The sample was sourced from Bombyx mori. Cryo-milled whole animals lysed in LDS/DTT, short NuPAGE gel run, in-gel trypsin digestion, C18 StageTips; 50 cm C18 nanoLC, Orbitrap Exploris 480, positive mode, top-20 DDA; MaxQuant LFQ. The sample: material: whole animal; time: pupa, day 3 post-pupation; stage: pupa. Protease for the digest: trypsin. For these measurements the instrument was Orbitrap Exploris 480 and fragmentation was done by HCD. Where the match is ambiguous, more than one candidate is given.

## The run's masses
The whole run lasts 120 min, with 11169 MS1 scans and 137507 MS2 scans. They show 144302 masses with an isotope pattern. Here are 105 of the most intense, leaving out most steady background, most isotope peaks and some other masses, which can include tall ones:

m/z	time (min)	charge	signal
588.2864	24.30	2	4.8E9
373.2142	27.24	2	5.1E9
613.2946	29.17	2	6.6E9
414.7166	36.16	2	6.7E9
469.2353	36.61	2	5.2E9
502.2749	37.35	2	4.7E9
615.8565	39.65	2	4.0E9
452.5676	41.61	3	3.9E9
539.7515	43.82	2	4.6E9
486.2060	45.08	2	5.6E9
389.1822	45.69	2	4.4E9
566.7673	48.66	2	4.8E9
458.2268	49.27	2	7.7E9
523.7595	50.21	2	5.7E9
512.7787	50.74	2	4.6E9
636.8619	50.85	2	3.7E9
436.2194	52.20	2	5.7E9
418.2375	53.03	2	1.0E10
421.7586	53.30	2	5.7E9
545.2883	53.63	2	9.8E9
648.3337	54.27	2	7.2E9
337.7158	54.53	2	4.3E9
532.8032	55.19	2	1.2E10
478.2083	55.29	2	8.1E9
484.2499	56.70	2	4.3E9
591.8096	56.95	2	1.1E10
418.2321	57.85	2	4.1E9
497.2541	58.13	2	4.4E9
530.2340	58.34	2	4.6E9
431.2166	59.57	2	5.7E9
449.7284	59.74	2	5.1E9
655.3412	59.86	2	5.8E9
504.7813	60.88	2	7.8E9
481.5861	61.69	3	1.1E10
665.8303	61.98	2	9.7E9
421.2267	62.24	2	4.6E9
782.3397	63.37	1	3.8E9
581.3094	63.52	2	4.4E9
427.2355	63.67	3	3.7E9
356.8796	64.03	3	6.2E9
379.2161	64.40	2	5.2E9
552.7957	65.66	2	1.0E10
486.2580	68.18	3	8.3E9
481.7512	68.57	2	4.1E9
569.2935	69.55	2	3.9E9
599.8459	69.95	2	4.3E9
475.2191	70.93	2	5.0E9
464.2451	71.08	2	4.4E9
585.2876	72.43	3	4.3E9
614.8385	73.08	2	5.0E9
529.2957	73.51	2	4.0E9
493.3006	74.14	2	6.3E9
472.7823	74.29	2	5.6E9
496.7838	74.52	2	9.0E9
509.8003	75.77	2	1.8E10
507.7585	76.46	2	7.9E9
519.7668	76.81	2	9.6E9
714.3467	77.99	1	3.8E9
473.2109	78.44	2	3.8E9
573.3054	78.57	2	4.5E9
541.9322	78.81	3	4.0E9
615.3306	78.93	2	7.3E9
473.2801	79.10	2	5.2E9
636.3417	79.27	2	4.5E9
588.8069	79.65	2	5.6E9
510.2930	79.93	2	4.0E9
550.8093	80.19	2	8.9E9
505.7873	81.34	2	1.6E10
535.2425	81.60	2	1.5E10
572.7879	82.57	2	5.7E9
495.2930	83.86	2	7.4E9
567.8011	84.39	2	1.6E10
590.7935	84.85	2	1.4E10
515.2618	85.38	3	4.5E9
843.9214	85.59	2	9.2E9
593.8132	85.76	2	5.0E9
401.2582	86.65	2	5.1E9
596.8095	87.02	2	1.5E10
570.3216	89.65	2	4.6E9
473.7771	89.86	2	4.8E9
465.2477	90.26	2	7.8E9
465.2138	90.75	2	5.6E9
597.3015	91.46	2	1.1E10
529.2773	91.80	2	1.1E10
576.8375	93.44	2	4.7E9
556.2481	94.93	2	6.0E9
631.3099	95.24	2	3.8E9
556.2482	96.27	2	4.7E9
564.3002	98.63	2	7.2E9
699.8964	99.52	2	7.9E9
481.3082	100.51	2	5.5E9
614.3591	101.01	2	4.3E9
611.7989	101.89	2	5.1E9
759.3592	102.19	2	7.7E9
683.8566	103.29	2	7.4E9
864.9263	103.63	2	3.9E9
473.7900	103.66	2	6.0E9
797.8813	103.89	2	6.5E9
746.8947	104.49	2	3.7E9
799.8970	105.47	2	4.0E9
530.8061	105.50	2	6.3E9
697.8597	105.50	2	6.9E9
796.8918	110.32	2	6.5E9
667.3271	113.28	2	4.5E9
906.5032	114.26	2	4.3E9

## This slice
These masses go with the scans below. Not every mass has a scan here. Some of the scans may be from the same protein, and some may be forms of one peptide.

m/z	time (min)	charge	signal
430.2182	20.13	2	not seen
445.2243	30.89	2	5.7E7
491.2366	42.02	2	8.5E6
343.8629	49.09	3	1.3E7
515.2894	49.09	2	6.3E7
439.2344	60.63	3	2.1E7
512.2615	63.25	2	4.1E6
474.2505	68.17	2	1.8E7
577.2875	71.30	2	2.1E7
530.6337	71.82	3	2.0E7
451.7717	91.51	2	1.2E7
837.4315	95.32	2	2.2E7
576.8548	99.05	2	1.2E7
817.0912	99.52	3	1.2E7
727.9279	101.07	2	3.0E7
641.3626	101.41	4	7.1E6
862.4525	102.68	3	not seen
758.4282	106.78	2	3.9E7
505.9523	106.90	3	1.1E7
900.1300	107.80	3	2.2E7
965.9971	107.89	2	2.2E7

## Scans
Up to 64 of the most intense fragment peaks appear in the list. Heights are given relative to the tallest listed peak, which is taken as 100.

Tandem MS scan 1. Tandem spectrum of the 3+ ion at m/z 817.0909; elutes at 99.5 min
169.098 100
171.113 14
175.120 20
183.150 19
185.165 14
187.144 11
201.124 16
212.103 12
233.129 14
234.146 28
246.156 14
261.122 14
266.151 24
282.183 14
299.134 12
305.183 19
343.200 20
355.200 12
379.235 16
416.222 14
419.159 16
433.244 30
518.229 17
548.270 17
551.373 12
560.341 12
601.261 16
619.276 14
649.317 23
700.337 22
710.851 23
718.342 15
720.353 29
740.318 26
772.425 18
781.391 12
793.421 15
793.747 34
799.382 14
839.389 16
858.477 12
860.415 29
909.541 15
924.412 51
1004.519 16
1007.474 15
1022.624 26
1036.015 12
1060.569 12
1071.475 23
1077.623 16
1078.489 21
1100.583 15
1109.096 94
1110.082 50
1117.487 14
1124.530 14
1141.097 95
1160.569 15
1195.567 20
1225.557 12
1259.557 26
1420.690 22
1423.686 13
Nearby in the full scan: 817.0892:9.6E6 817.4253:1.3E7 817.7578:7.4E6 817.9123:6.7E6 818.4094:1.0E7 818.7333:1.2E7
Sequence: APPLALRPNFISTFGM(ox)ATDQASK
ID confidence: 0.99
Fragment ions: b2 169.098 | y2 234.146 | b3 266.151 | internal-PLA 282.183 | y3 305.183 | b4 379.235 | y4-NH3 416.222 | y4 433.244 | y5 548.270 | y6 649.317 | y7 720.353 | y9-CH4SO 860.415 | y9 924.412 | y19++ 1036.015 | y10 1071.475 | b10 1077.623 | y21-CH4SO++ 1109.096 | y21++ 1141.097 | y12-CH4SO 1195.567 | y12 1259.557

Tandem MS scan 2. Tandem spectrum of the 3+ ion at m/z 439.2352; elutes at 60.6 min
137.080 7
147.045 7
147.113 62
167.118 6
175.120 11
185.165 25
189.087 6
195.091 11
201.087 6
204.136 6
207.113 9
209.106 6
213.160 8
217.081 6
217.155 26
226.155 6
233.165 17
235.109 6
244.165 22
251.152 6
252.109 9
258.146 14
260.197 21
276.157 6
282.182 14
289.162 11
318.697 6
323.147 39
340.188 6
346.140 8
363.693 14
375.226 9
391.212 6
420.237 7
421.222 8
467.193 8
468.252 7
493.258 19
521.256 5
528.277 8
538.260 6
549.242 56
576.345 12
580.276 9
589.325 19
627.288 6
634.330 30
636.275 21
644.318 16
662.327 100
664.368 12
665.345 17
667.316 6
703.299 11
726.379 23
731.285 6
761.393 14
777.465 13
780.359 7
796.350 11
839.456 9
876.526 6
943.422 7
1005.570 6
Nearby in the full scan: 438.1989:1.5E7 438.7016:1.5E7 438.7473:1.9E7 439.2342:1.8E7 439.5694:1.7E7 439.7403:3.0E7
Sequence: IFSEIHAEELK
ID confidence: 0.99
Fragment ions: y1 147.113 | a2 233.165 | y2 260.197 | y6++ 363.693 | y7++ 420.237 | y9++ 528.277 | y5 589.325 | y6 726.379 | y7 839.456

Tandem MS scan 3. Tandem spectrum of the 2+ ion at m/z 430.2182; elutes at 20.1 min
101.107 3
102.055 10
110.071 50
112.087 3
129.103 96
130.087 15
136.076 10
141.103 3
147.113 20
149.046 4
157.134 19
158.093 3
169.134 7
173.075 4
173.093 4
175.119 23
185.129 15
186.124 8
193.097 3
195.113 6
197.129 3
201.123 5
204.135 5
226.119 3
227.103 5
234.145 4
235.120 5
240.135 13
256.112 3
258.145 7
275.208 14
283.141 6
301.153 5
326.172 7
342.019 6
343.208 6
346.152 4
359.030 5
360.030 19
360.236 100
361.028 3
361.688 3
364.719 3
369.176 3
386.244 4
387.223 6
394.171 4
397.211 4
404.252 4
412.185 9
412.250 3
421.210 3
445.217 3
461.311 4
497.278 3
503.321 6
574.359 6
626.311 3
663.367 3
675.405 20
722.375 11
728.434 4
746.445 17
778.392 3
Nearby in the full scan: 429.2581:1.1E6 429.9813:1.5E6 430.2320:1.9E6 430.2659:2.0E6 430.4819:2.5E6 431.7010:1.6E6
Sequence: HPEVYSK
ID confidence: 0.99
Fragment ions: imm. K 101.107 | imm. E 102.055 | imm. H 110.071 | y1-H2O 129.103 | y1-NH3 130.087 | imm. Y 136.076 | y1 147.113 | y2 234.145 | b2 235.120 | internal-PEV 326.172 | b3-H2O 346.152 | y6++ 361.688 | y3 397.211 | b4-H2O 445.217 | y6 722.375

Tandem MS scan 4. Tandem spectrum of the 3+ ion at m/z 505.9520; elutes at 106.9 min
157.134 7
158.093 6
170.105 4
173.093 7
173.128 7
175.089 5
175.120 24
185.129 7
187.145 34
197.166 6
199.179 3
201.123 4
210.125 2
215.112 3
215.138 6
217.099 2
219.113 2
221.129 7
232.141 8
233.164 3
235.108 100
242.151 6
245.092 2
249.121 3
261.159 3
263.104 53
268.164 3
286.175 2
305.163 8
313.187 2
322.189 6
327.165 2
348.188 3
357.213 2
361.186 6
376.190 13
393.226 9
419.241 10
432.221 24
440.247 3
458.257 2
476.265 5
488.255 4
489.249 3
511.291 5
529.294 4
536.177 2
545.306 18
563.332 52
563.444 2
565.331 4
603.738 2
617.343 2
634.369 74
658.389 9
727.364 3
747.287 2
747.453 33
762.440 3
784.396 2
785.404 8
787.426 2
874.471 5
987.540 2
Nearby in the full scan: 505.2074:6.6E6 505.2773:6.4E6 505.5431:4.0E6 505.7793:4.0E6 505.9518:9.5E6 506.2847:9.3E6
Sequence: TAATLALSELIAEGR
ID confidence: 0.99
Fragment ions: y1-NH3 158.093 | b2 173.093 | y1 175.120 | y2-NH3 215.112 | y2 232.141 | b4-H2O 327.165 | y3 361.186 | y4 432.221 | b5-H2O 440.247 | b5 458.257 | b6-H2O 511.291 | b6 529.294 | y5 545.306 | y6 658.389 | y7 787.426 | y8 874.471 | y9 987.540
Likely co-fragmented peptide: DFLAGLAFR [z=2] - b2 263.104 | y2 322.189 | b3 376.190 | y3 393.226 | y5 563.332 | y6 634.369 | y7 747.453

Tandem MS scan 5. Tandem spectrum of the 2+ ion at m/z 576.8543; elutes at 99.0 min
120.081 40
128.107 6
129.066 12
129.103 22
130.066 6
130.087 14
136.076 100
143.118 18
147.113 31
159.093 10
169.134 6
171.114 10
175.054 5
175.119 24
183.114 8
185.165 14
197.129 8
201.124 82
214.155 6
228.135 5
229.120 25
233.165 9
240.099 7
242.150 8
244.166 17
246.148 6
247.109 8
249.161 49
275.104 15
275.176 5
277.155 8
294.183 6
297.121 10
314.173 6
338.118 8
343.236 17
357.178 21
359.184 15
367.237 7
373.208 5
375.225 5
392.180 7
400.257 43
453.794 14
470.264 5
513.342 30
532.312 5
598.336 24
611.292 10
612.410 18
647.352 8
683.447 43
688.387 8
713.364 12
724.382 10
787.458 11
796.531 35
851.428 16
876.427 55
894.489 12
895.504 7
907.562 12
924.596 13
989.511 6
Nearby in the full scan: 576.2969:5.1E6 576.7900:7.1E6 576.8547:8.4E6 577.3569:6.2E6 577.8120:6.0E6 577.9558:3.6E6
Sequence: DLQLAVLGPVK
ID confidence: 0.99
Fragment ions: y1-H2O 129.103 | y1-NH3 130.087 | y1 147.113 | a2 201.124 | b2 229.120 | y3 343.236 | b3 357.178 | internal-VLGP 367.237 | y4 400.257 | b4 470.264 | y5 513.342 | y6 612.410 | y7 683.447 | y8 796.531 | y9-NH3 907.562 | y9 924.596

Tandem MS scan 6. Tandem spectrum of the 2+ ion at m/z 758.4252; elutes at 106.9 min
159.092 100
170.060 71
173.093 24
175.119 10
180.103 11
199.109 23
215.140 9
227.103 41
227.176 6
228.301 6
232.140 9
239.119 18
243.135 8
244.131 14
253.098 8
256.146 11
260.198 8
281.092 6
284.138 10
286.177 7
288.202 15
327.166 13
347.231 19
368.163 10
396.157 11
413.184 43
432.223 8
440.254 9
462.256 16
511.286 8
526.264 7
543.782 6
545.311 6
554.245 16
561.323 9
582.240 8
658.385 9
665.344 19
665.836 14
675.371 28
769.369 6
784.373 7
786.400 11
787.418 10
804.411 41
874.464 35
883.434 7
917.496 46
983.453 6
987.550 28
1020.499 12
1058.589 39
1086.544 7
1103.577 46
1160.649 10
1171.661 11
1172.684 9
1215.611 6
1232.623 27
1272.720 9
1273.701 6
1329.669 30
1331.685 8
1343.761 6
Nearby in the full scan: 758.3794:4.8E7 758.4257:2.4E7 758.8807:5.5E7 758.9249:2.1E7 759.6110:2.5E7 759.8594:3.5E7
The same neutral mass as scan 4, at another charge and at about the same time. The peaks in common include scan 4's b2, y1, y2, y4, y5, y6, y8 and y9.
Sequence: TAATLALSELIAEGR
ID confidence: 0.99
Fragment ions: b2 173.093 | y1 175.119 | y2 232.140 | b3 244.131 | internal-ATL 286.177 | b4-H2O 327.166 | y4 432.223 | b5-H2O 440.254 | b6-H2O 511.286 | y5 545.311 | y6 658.385 | y8 874.464 | y9 987.550 | y10 1058.589 | y11 1171.661 | y12 1272.720 | y13 1343.761
Likely co-fragmented peptide: WPEWLENVDSIK [z=2] - y2 260.198 | b2 284.138 | y3 347.231 | b3 413.184 | y4 462.256 | y5 561.323 | y6 675.371 | y7 804.411 | y8 917.496 | y9 1103.577 | y10 1232.623 | y11 1329.669

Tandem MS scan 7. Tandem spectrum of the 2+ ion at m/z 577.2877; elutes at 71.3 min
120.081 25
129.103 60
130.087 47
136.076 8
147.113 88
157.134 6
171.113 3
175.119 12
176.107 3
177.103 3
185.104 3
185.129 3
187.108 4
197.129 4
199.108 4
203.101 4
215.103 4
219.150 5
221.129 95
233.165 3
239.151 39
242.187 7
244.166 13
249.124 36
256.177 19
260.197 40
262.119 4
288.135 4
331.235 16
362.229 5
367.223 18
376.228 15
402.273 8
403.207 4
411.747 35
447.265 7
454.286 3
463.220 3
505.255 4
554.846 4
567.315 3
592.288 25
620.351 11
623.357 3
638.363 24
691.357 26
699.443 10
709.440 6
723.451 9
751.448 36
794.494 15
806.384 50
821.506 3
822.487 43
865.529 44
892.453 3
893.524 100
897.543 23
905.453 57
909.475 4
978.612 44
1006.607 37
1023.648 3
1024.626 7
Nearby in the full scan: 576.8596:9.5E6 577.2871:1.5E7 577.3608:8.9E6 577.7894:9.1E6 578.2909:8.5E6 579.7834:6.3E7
Sequence: TFVDVSQMAR
ID confidence: 0.99
Fragment ions: imm. F 120.081 | y1 175.119 | a2 221.129 | b2 249.124 | y5-NH3++ 288.135 | b4 463.220 | y4 505.255 | y5 592.288 | y6 691.357 | y7 806.384 | y8 905.453

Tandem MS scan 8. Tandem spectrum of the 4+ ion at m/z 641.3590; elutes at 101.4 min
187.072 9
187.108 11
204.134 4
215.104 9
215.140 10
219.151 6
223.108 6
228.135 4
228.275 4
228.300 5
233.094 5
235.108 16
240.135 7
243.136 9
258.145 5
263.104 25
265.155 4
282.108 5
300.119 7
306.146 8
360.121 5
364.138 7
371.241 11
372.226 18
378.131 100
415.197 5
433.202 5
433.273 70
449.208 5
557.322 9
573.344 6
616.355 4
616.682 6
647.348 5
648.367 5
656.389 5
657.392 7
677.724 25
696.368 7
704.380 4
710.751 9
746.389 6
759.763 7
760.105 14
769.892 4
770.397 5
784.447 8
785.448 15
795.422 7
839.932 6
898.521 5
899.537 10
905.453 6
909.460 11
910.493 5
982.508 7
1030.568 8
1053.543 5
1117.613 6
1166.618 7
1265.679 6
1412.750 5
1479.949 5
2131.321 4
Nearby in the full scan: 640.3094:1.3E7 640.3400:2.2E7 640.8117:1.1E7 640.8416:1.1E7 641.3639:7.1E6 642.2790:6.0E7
Sequence: EGVFVLAASNRPDIIDPAVLRPGR
ID confidence: 0.45
Fragment ions: b2 187.072 | a3 258.145 | b4-H2O 415.197 | b4 433.202 | y8++ 433.273 | y17+++ 616.355 | y19+++ 677.724 | y20+++ 710.751 | y21+++ 759.763 | b20-H2O++ 1030.568 | b21++ 1117.613
Likely co-fragmented peptide: YSMLQVWPVR [z=2] - y3 371.241 | y4 557.322 | y5 656.389 | y6 784.447

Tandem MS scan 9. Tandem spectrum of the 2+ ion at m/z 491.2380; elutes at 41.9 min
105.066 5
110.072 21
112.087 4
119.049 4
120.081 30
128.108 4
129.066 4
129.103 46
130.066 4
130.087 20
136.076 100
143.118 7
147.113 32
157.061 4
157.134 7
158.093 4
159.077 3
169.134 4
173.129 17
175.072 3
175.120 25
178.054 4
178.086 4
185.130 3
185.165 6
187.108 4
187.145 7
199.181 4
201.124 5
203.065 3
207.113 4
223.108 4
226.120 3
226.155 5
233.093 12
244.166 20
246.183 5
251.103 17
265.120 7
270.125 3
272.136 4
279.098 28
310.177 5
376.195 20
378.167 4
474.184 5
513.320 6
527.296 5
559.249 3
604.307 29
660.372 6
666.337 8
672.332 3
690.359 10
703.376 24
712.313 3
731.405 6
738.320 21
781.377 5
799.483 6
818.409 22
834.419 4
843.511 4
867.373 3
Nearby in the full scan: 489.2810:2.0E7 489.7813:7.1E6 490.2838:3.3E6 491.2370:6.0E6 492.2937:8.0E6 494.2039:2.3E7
Sequence: YDVIDSNR
ID confidence: 0.75
Fragment ions: imm. R-NH3 112.087 | imm. Y 136.076 | y1-NH3 158.093 | y1 175.120 | a2 251.103 | y2-NH3 272.136 | b2 279.098 | y3 376.195 | b3 378.167 | y5 604.307 | y6 703.376 | y7 818.409

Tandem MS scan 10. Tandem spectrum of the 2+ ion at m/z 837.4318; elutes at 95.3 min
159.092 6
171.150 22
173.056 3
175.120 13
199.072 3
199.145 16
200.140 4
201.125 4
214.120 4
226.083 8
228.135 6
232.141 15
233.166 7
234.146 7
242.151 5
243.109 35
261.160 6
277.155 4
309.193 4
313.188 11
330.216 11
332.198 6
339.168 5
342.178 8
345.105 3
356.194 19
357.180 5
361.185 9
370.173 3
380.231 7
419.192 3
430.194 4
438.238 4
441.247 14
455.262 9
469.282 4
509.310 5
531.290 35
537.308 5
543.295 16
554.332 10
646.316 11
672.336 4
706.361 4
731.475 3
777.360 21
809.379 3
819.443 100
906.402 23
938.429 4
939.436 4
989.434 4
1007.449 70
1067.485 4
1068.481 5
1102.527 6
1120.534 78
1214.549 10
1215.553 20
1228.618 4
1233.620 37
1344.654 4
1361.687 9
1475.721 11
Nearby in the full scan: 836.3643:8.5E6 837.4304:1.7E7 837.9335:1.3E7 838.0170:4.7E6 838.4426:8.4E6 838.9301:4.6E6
Sequence: VVNQLLTEMDGIEGR
ID confidence: 0.99
Fragment ions: a2 171.150 | internal-DG 173.056 | y1 175.120 | b2 199.145 | internal-VN 214.120 | y2 232.141 | internal-QL 242.151 | internal-NQ 243.109 | b3 313.188 | internal-VNQ 342.178 | internal-NQL 356.194 | internal-GIEG 357.180 | y3 361.185 | b4 441.247 | internal-VNQL 455.262 | internal-NQLL 469.282 | y5 531.290 | b5-NH3 537.308 | b5 554.332 | y6 646.316 | y12-H2O++ 672.336 | y7 777.360 | y8 906.402 | y9-H2O 989.434 | y9 1007.449 | y10-H2O 1102.527 | y10 1120.534 | y11 1233.620 | y12-NH3 1344.654 | y12 1361.687 | y13 1475.721

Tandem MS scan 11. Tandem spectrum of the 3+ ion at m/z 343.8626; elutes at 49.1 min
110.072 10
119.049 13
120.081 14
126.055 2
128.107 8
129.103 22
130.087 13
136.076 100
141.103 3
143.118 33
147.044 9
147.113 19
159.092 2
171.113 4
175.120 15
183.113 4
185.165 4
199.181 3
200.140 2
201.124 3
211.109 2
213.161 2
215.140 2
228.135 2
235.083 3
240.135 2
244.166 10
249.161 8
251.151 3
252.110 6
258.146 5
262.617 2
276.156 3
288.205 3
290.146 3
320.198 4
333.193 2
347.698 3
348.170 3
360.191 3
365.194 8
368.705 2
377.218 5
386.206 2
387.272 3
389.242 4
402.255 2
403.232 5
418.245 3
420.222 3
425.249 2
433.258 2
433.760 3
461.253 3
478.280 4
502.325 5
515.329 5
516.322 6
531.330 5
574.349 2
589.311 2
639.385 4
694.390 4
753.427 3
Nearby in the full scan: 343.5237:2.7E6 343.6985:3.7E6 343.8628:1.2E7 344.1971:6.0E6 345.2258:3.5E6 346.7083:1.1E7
Sequence: YLNHLLEK
ID confidence: 0.99
Fragment ions: imm. H 110.072 | y1-H2O 129.103 | y1-NH3 130.087 | imm. Y 136.076 | y1 147.113 | internal-LN-CO 200.140 | internal-LN 228.135 | a2 249.161 | internal-HL 251.151 | internal-NH 252.110 | y2-H2O 258.146 | y2 276.156 | y5++ 320.198 | internal-LNH 365.194 | y6++ 377.218 | y3 389.242 | y7-NH3++ 425.249 | y7++ 433.760 | internal-LNHL 478.280 | y4 502.325 | y5 639.385 | y6 753.427

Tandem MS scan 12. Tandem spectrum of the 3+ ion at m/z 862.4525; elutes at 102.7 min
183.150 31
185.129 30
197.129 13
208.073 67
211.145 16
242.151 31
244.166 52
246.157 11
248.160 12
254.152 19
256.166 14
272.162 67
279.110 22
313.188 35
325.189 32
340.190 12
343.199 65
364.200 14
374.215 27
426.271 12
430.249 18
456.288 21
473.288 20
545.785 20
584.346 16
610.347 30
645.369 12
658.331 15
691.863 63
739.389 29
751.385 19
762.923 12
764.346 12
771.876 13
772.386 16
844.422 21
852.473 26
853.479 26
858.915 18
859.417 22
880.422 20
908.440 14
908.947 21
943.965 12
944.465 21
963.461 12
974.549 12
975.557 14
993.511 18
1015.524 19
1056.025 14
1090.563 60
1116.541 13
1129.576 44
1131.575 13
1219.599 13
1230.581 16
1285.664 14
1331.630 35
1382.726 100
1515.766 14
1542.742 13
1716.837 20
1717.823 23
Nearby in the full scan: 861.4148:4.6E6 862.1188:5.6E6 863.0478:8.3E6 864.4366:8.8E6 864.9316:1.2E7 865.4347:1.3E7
Sequence: SAIALQLAVSSC(cam)PGVNYLEHVQAR selected as M+2
ID confidence: 0.99
Fragment ions: internal-AI 185.129 | internal-LQ 242.151 | a3 244.166 | y2 246.157 | b3-H2O 254.152 | internal-AIA 256.166 | b3 272.162 | internal-ALQ 313.188 | b4-H2O 325.189 | b4 343.199 | y3 374.215 | internal-IALQ 426.271 | b5 456.288 | y4 473.288 | b6 584.346 | y5 610.347 | y12++ 691.863 | y6 739.389 | y13++ 771.876 | y7 852.473 | y7 13C 853.479 | y15++ 858.915 | y15++ 13C 859.417 | y16++ 908.440 | y16++ 13C 908.947 | y17++ 943.965 | y17++ 13C 944.465 | y8 1015.524 | b20++ 1056.025 | y9 1129.576 | y11 1285.664 | y12 1382.726 | y13 1542.742 | y15 1716.837

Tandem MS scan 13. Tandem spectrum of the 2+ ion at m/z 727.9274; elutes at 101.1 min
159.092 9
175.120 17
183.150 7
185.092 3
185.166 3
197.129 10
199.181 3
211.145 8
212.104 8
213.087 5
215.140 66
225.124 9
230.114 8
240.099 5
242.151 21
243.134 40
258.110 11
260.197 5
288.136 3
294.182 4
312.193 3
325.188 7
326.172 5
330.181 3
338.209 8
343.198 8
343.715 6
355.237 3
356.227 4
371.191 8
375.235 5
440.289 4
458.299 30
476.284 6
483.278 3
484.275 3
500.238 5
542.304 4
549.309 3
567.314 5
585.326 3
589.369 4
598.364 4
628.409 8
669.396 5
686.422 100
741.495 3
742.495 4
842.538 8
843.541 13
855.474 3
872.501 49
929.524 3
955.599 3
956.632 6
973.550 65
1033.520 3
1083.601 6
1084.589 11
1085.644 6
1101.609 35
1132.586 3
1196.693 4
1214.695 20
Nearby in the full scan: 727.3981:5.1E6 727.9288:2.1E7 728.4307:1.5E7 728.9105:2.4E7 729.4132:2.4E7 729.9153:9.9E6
Sequence: LEQEITLGIPTLK
ID confidence: 0.99
Fragment ions: a2 215.140 | b2-H2O 225.124 | b2 243.134 | y2 260.197 | internal-IPT-H2O 294.182 | internal-IPT 312.193 | a3 343.198 | b3 371.191 | y4-H2O 440.289 | y4 458.299 | b4 500.238 | y6 628.409 | y7 741.495 | y8 842.538

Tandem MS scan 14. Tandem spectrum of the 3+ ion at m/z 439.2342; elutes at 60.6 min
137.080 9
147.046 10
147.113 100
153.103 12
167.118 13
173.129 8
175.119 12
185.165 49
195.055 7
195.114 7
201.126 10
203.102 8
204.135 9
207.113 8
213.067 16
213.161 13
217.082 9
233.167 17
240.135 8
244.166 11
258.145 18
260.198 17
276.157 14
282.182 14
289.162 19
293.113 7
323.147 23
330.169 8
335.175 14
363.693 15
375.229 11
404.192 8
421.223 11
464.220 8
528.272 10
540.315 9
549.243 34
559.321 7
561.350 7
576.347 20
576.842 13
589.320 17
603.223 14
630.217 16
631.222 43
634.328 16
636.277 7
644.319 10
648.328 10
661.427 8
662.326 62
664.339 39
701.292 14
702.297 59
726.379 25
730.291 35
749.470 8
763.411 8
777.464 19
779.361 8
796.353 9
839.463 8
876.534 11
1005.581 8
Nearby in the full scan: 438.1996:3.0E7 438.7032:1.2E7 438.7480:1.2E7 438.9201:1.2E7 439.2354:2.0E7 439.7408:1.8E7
The same precursor as scan 2 and at about the same time. Recurring here: that scan's y1, y2, y5, y6, y6++, y7 and y9++.
Sequence: IFSEIHAEELK
ID confidence: 0.99
Fragment ions: y1 147.113 | a2 233.167 | y2 260.198 | y6++ 363.693 | y9++ 528.272 | y5 589.320 | y6 726.379 | y7 839.463

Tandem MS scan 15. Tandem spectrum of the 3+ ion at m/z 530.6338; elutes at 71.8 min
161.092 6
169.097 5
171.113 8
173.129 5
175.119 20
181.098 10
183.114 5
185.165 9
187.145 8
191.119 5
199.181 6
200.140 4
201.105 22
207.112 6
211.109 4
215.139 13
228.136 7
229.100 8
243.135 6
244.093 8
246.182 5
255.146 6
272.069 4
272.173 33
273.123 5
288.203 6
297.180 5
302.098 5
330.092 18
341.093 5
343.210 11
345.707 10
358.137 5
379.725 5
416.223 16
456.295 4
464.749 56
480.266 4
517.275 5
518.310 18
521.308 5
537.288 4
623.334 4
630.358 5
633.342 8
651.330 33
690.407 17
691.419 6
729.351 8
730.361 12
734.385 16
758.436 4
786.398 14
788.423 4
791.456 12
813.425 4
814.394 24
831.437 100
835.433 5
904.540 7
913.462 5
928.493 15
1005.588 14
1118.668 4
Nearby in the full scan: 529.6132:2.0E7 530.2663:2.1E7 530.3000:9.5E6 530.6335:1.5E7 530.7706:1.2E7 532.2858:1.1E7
Sequence: INDQITITPHIPAR selected as M+1
ID confidence: 0.95
Fragment ions: y1 175.119 | a2 200.140 | b2-NH3 211.109 | b2 228.136 | y5++ 297.180 | y3 343.210 | y6++ 345.707 | y4 456.295 | y6 690.407 | y7 791.456 | y8 904.540 | y9 1005.588 | y10 1118.668

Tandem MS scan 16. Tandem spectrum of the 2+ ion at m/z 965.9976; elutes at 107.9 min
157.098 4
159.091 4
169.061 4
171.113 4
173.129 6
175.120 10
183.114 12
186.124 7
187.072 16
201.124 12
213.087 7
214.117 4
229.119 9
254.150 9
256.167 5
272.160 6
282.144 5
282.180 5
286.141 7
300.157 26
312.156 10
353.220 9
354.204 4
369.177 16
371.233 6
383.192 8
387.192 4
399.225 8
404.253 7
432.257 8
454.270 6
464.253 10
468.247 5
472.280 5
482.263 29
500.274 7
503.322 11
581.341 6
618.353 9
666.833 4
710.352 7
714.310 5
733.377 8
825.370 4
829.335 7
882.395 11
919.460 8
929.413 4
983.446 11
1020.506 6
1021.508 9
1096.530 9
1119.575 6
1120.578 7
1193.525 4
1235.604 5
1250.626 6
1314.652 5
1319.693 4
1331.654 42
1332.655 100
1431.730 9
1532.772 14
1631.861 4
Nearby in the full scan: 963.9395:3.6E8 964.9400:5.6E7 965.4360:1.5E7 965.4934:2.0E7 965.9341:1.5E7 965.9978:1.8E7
Sequence: EGIVTVPDVTWDDVGSLK selected as M+1
ID confidence: 0.99
Fragment ions: imm. W 159.091 | b2-H2O 169.061 | b2 187.072 | a3 272.160 | b3-H2O 282.144 | b3 300.157 | internal-VPD 312.156 | a4 371.233 | b4 399.225 | y4 404.253 | a5 472.280 | b5-H2O 482.263 | b5 500.274 | y5 503.322 | y6 618.353 | internal-PDVTWD 714.310 | y7 733.377 | y8 919.460 | y9 1020.506 | y9 13C 1021.508 | y10 1119.575 | y10 13C 1120.578 | y12 1331.654 | y12 13C 1332.655

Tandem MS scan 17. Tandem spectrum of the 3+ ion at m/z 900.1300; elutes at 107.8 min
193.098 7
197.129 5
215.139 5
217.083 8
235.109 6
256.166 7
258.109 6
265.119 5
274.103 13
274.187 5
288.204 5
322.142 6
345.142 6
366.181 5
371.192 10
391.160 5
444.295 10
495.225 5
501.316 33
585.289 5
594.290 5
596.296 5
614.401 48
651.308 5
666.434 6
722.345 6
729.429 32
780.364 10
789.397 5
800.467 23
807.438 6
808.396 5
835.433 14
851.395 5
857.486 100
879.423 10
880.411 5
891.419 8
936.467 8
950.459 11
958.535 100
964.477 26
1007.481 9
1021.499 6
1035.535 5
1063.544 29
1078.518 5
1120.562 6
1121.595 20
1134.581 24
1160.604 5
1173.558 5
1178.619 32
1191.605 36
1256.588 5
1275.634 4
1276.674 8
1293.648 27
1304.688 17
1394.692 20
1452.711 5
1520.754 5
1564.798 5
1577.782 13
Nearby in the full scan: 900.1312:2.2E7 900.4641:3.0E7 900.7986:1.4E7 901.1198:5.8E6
Sequence: LAADVDLHEVAGLTDGYTGADLGGLVR
ID confidence: 0.99
Fragment ions: internal-LT-H2O 197.129 | internal-LT 215.139 | internal-TD 217.083 | b3 256.166 | internal-AAD 258.109 | internal-YT 265.119 | internal-TDG 274.103 | y2 274.187 | internal-GYT 322.142 | internal-TGAD 345.142 | b4 371.192 | y4 444.295 | y5 501.316 | b6 585.289 | y6 614.401 | y7 729.429 | b16++ 789.397 | y8 800.467 | a8 807.438 | b8 835.433 | y9 857.486 | y10 958.535 | b9 964.477 | b10 1063.544 | y11 1121.595 | b11 1134.581 | y12-H2O 1160.604 | y12 1178.619 | b12 1191.605 | y13-H2O 1275.634 | y13 1293.648 | b13 1304.688 | y14 1394.692 | b15 1520.754 | y16 1564.798 | b16 1577.782

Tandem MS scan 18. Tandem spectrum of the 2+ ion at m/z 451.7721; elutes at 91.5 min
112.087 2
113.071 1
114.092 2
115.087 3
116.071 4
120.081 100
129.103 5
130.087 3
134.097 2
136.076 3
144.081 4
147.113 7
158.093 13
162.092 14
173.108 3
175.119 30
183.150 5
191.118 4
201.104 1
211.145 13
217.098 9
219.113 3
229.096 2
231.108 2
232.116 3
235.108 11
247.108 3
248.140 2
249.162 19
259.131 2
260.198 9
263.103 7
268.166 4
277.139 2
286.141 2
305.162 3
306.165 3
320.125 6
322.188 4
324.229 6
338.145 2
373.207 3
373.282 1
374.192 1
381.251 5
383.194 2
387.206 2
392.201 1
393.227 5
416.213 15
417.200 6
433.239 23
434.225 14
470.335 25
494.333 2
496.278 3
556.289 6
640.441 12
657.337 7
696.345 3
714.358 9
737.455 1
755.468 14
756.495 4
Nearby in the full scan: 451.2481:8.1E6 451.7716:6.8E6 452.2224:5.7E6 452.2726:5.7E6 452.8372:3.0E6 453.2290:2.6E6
Sequence: FDGLPLIK
ID confidence: 0.99
Fragment ions: imm. F 120.081 | y1-H2O 129.103 | y1-NH3 130.087 | y1 147.113 | internal-LP-CO 183.150 | internal-LP 211.145 | a2 235.108 | y2 260.198 | b2 263.103 | internal-GLP 268.166 | internal-DGL 286.141 | b3 320.125 | internal-LPL 324.229 | y3 373.282 | internal-GLPL 381.251 | internal-DGLP 383.194 | y4 470.335 | y6 640.441 | y7-H2O 737.455 | y7 755.468

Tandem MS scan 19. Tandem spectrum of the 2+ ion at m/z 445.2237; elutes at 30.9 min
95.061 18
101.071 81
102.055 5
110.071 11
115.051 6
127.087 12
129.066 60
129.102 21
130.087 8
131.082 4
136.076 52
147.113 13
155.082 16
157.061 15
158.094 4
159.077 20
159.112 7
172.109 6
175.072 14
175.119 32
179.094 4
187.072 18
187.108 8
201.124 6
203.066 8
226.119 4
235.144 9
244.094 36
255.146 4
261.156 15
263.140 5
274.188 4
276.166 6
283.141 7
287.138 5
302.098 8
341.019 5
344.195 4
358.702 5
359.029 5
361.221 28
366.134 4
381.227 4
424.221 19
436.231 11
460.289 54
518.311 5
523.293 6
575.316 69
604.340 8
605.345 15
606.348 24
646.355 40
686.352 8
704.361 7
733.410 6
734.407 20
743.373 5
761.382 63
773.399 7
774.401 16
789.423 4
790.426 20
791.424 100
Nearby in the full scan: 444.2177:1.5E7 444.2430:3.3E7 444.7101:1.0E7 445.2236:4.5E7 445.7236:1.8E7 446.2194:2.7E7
Sequence: GADADVSVR
ID confidence: 0.99
Fragment ions: a2 101.071 | b2 129.066 | y1-NH3 158.094 | internal-AD-CO 159.077 | internal-VS-CO 159.112 | y1 175.119 | internal-AD 187.072 | internal-VS 187.108 | b3 244.094 | y2 274.188 | internal-DAD 302.098 | y3-NH3 344.195 | y3 361.221 | y4 460.289 | y5 575.316 | y6 646.355 | y7-H2O 743.373 | y7 761.382
Likely co-fragmented peptide: SDYVYNK [z=2] - y1 147.113 | b2 203.066 | y2 261.156 | b3 366.134 | y3 424.221 | y4 523.293 | y5 686.352

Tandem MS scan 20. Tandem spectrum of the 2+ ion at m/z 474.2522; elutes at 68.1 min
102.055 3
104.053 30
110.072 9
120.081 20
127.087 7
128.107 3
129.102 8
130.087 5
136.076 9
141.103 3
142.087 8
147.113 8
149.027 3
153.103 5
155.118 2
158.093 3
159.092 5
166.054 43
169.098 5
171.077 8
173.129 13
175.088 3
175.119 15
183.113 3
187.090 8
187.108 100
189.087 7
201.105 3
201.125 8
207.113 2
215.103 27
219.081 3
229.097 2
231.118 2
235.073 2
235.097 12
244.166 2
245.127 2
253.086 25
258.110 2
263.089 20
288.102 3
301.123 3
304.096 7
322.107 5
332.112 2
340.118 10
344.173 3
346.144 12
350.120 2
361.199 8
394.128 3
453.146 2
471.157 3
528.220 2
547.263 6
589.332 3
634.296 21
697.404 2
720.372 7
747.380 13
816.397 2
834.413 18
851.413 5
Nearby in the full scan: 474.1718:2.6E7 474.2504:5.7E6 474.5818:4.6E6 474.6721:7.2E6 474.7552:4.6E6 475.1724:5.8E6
Sequence: LSLSGEWR
ID confidence: 0.99
Fragment ions: imm. E 102.055 | y1-NH3 158.093 | imm. W 159.092 | a2 173.129 | y1 175.119 | b2-H2O 183.113 | b2 201.125 | y2-NH3 344.173 | y2 361.199 | y4 547.263 | y5 634.296 | y6 747.380 | y7-H2O 816.397 | y7 834.413

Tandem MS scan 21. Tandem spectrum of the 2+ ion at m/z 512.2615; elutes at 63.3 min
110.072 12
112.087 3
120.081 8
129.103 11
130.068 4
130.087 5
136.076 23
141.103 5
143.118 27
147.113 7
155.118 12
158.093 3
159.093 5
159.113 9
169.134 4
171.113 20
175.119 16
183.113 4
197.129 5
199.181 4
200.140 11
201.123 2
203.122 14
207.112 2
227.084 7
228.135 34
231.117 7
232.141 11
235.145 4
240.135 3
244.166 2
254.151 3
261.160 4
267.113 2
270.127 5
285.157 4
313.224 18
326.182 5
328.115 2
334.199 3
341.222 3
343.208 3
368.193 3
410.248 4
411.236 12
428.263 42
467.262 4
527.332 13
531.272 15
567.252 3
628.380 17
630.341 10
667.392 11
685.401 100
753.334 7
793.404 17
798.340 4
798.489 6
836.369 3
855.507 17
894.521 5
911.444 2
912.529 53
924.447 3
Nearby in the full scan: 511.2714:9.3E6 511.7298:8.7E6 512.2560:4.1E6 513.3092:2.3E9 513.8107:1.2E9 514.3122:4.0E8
Sequence: VMYVGMPAR
ID confidence: 0.99
Fragment ions: imm. R-NH3 112.087 | imm. Y 136.076 | y1-NH3 158.093 | y1 175.119 | a2 203.122 | b2 231.117 | y3-NH3 326.182 | y3 343.208 | y5 531.272 | y6 630.341 | y7 793.404 | y8 924.447

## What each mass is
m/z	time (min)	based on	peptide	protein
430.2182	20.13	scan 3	HPEVYSK	AAA+ ATPase domain-containing protein (A0A8R2HQM3)
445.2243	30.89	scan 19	GADADVSVR	AAA+ ATPase domain-containing protein (A0A8R2HQM3)
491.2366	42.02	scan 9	YDVIDSNR (uncertain)	furin (A0A8R2HRH2), if the peptide is right
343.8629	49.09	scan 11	YLNHLLEK	Ragulator complex protein LAMTOR3 homolog (A0A8R1WFP4)
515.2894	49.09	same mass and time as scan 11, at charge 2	YLNHLLEK	Ragulator complex protein LAMTOR3 homolog (A0A8R1WFP4)
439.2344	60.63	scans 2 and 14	IFSEIHAEELK	AAA+ ATPase domain-containing protein (A0A8R2HQM3)
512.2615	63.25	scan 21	VMYVGMPAR	AAA+ ATPase domain-containing protein (A0A8R2HQM3)
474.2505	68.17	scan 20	LSLSGEWR	furin (A0A8R2HRH2)
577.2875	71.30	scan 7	TFVDVSQMAR	AAA+ ATPase domain-containing protein (A0A8R2HQM3)
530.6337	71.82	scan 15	INDQITITPHIPAR selected as M+1	AAA+ ATPase domain-containing protein (A0A8R2HQM3)
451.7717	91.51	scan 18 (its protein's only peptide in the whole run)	FDGLPLIK	BolA-like protein DDB_G0274169 (A0A8R2DP47) (rests on one peptide)
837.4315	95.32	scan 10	VVNQLLTEMDGIEGR	AAA+ ATPase domain-containing protein (A0A8R2HQM3)
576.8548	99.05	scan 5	DLQLAVLGPVK	AAA+ ATPase domain-containing protein (A0A8R2HQM3)
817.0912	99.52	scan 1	APPLALRPNFISTFGM(ox)ATDQASK	Ragulator complex protein LAMTOR3 homolog (A0A8R1WFP4)
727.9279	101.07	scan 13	LEQEITLGIPTLK	AAA+ ATPase domain-containing protein (A0A8R2HQM3)
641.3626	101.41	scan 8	EGVFVLAASNRPDIIDPAVLRPGR (only a guess)	AAA+ ATPase domain-containing protein (A0A8R2HQM3), if the peptide is right
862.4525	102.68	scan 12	SAIALQLAVSSC(cam)PGVNYLEHVQAR selected as M+2	furin (A0A8R2HRH2)
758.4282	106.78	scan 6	TAATLALSELIAEGR	AAA+ ATPase domain-containing protein (A0A8R2HQM3)
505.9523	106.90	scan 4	TAATLALSELIAEGR	AAA+ ATPase domain-containing protein (A0A8R2HQM3)
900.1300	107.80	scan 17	LAADVDLHEVAGLTDGYTGADLGGLVR	AAA+ ATPase domain-containing protein (A0A8R2HQM3)
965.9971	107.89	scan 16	EGIVTVPDVTWDDVGSLK selected as M+1	AAA+ ATPase domain-containing protein (A0A8R2HQM3)

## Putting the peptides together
- Scans 1 and 11: 2 peptides of Ragulator complex protein LAMTOR3 homolog (101744073, A0A8R1WFP4). These scans cover residues 8-15 and 40-62 of its 125 residues.
- Scans 2, 3, 4, 5, 6, 7, 10, 13, 14, 15, 16, 17, 19 and 21: 12 peptides of AAA+ ATPase domain-containing protein (A0A8R2HQM3). These scans cover residues 32-41, 148-161, 230-236, 368-380, 431-441, 560-577, 582-592, 691-705, 733-741 and 760-810 of its 864 residues. Scan 8 may belong here too.
- Scans 12 and 20: 2 peptides of furin (692448, A0A8R2HRH2). These scans cover residues 447-454 and 507-530 of its 1062 residues. Scan 9 may belong here too.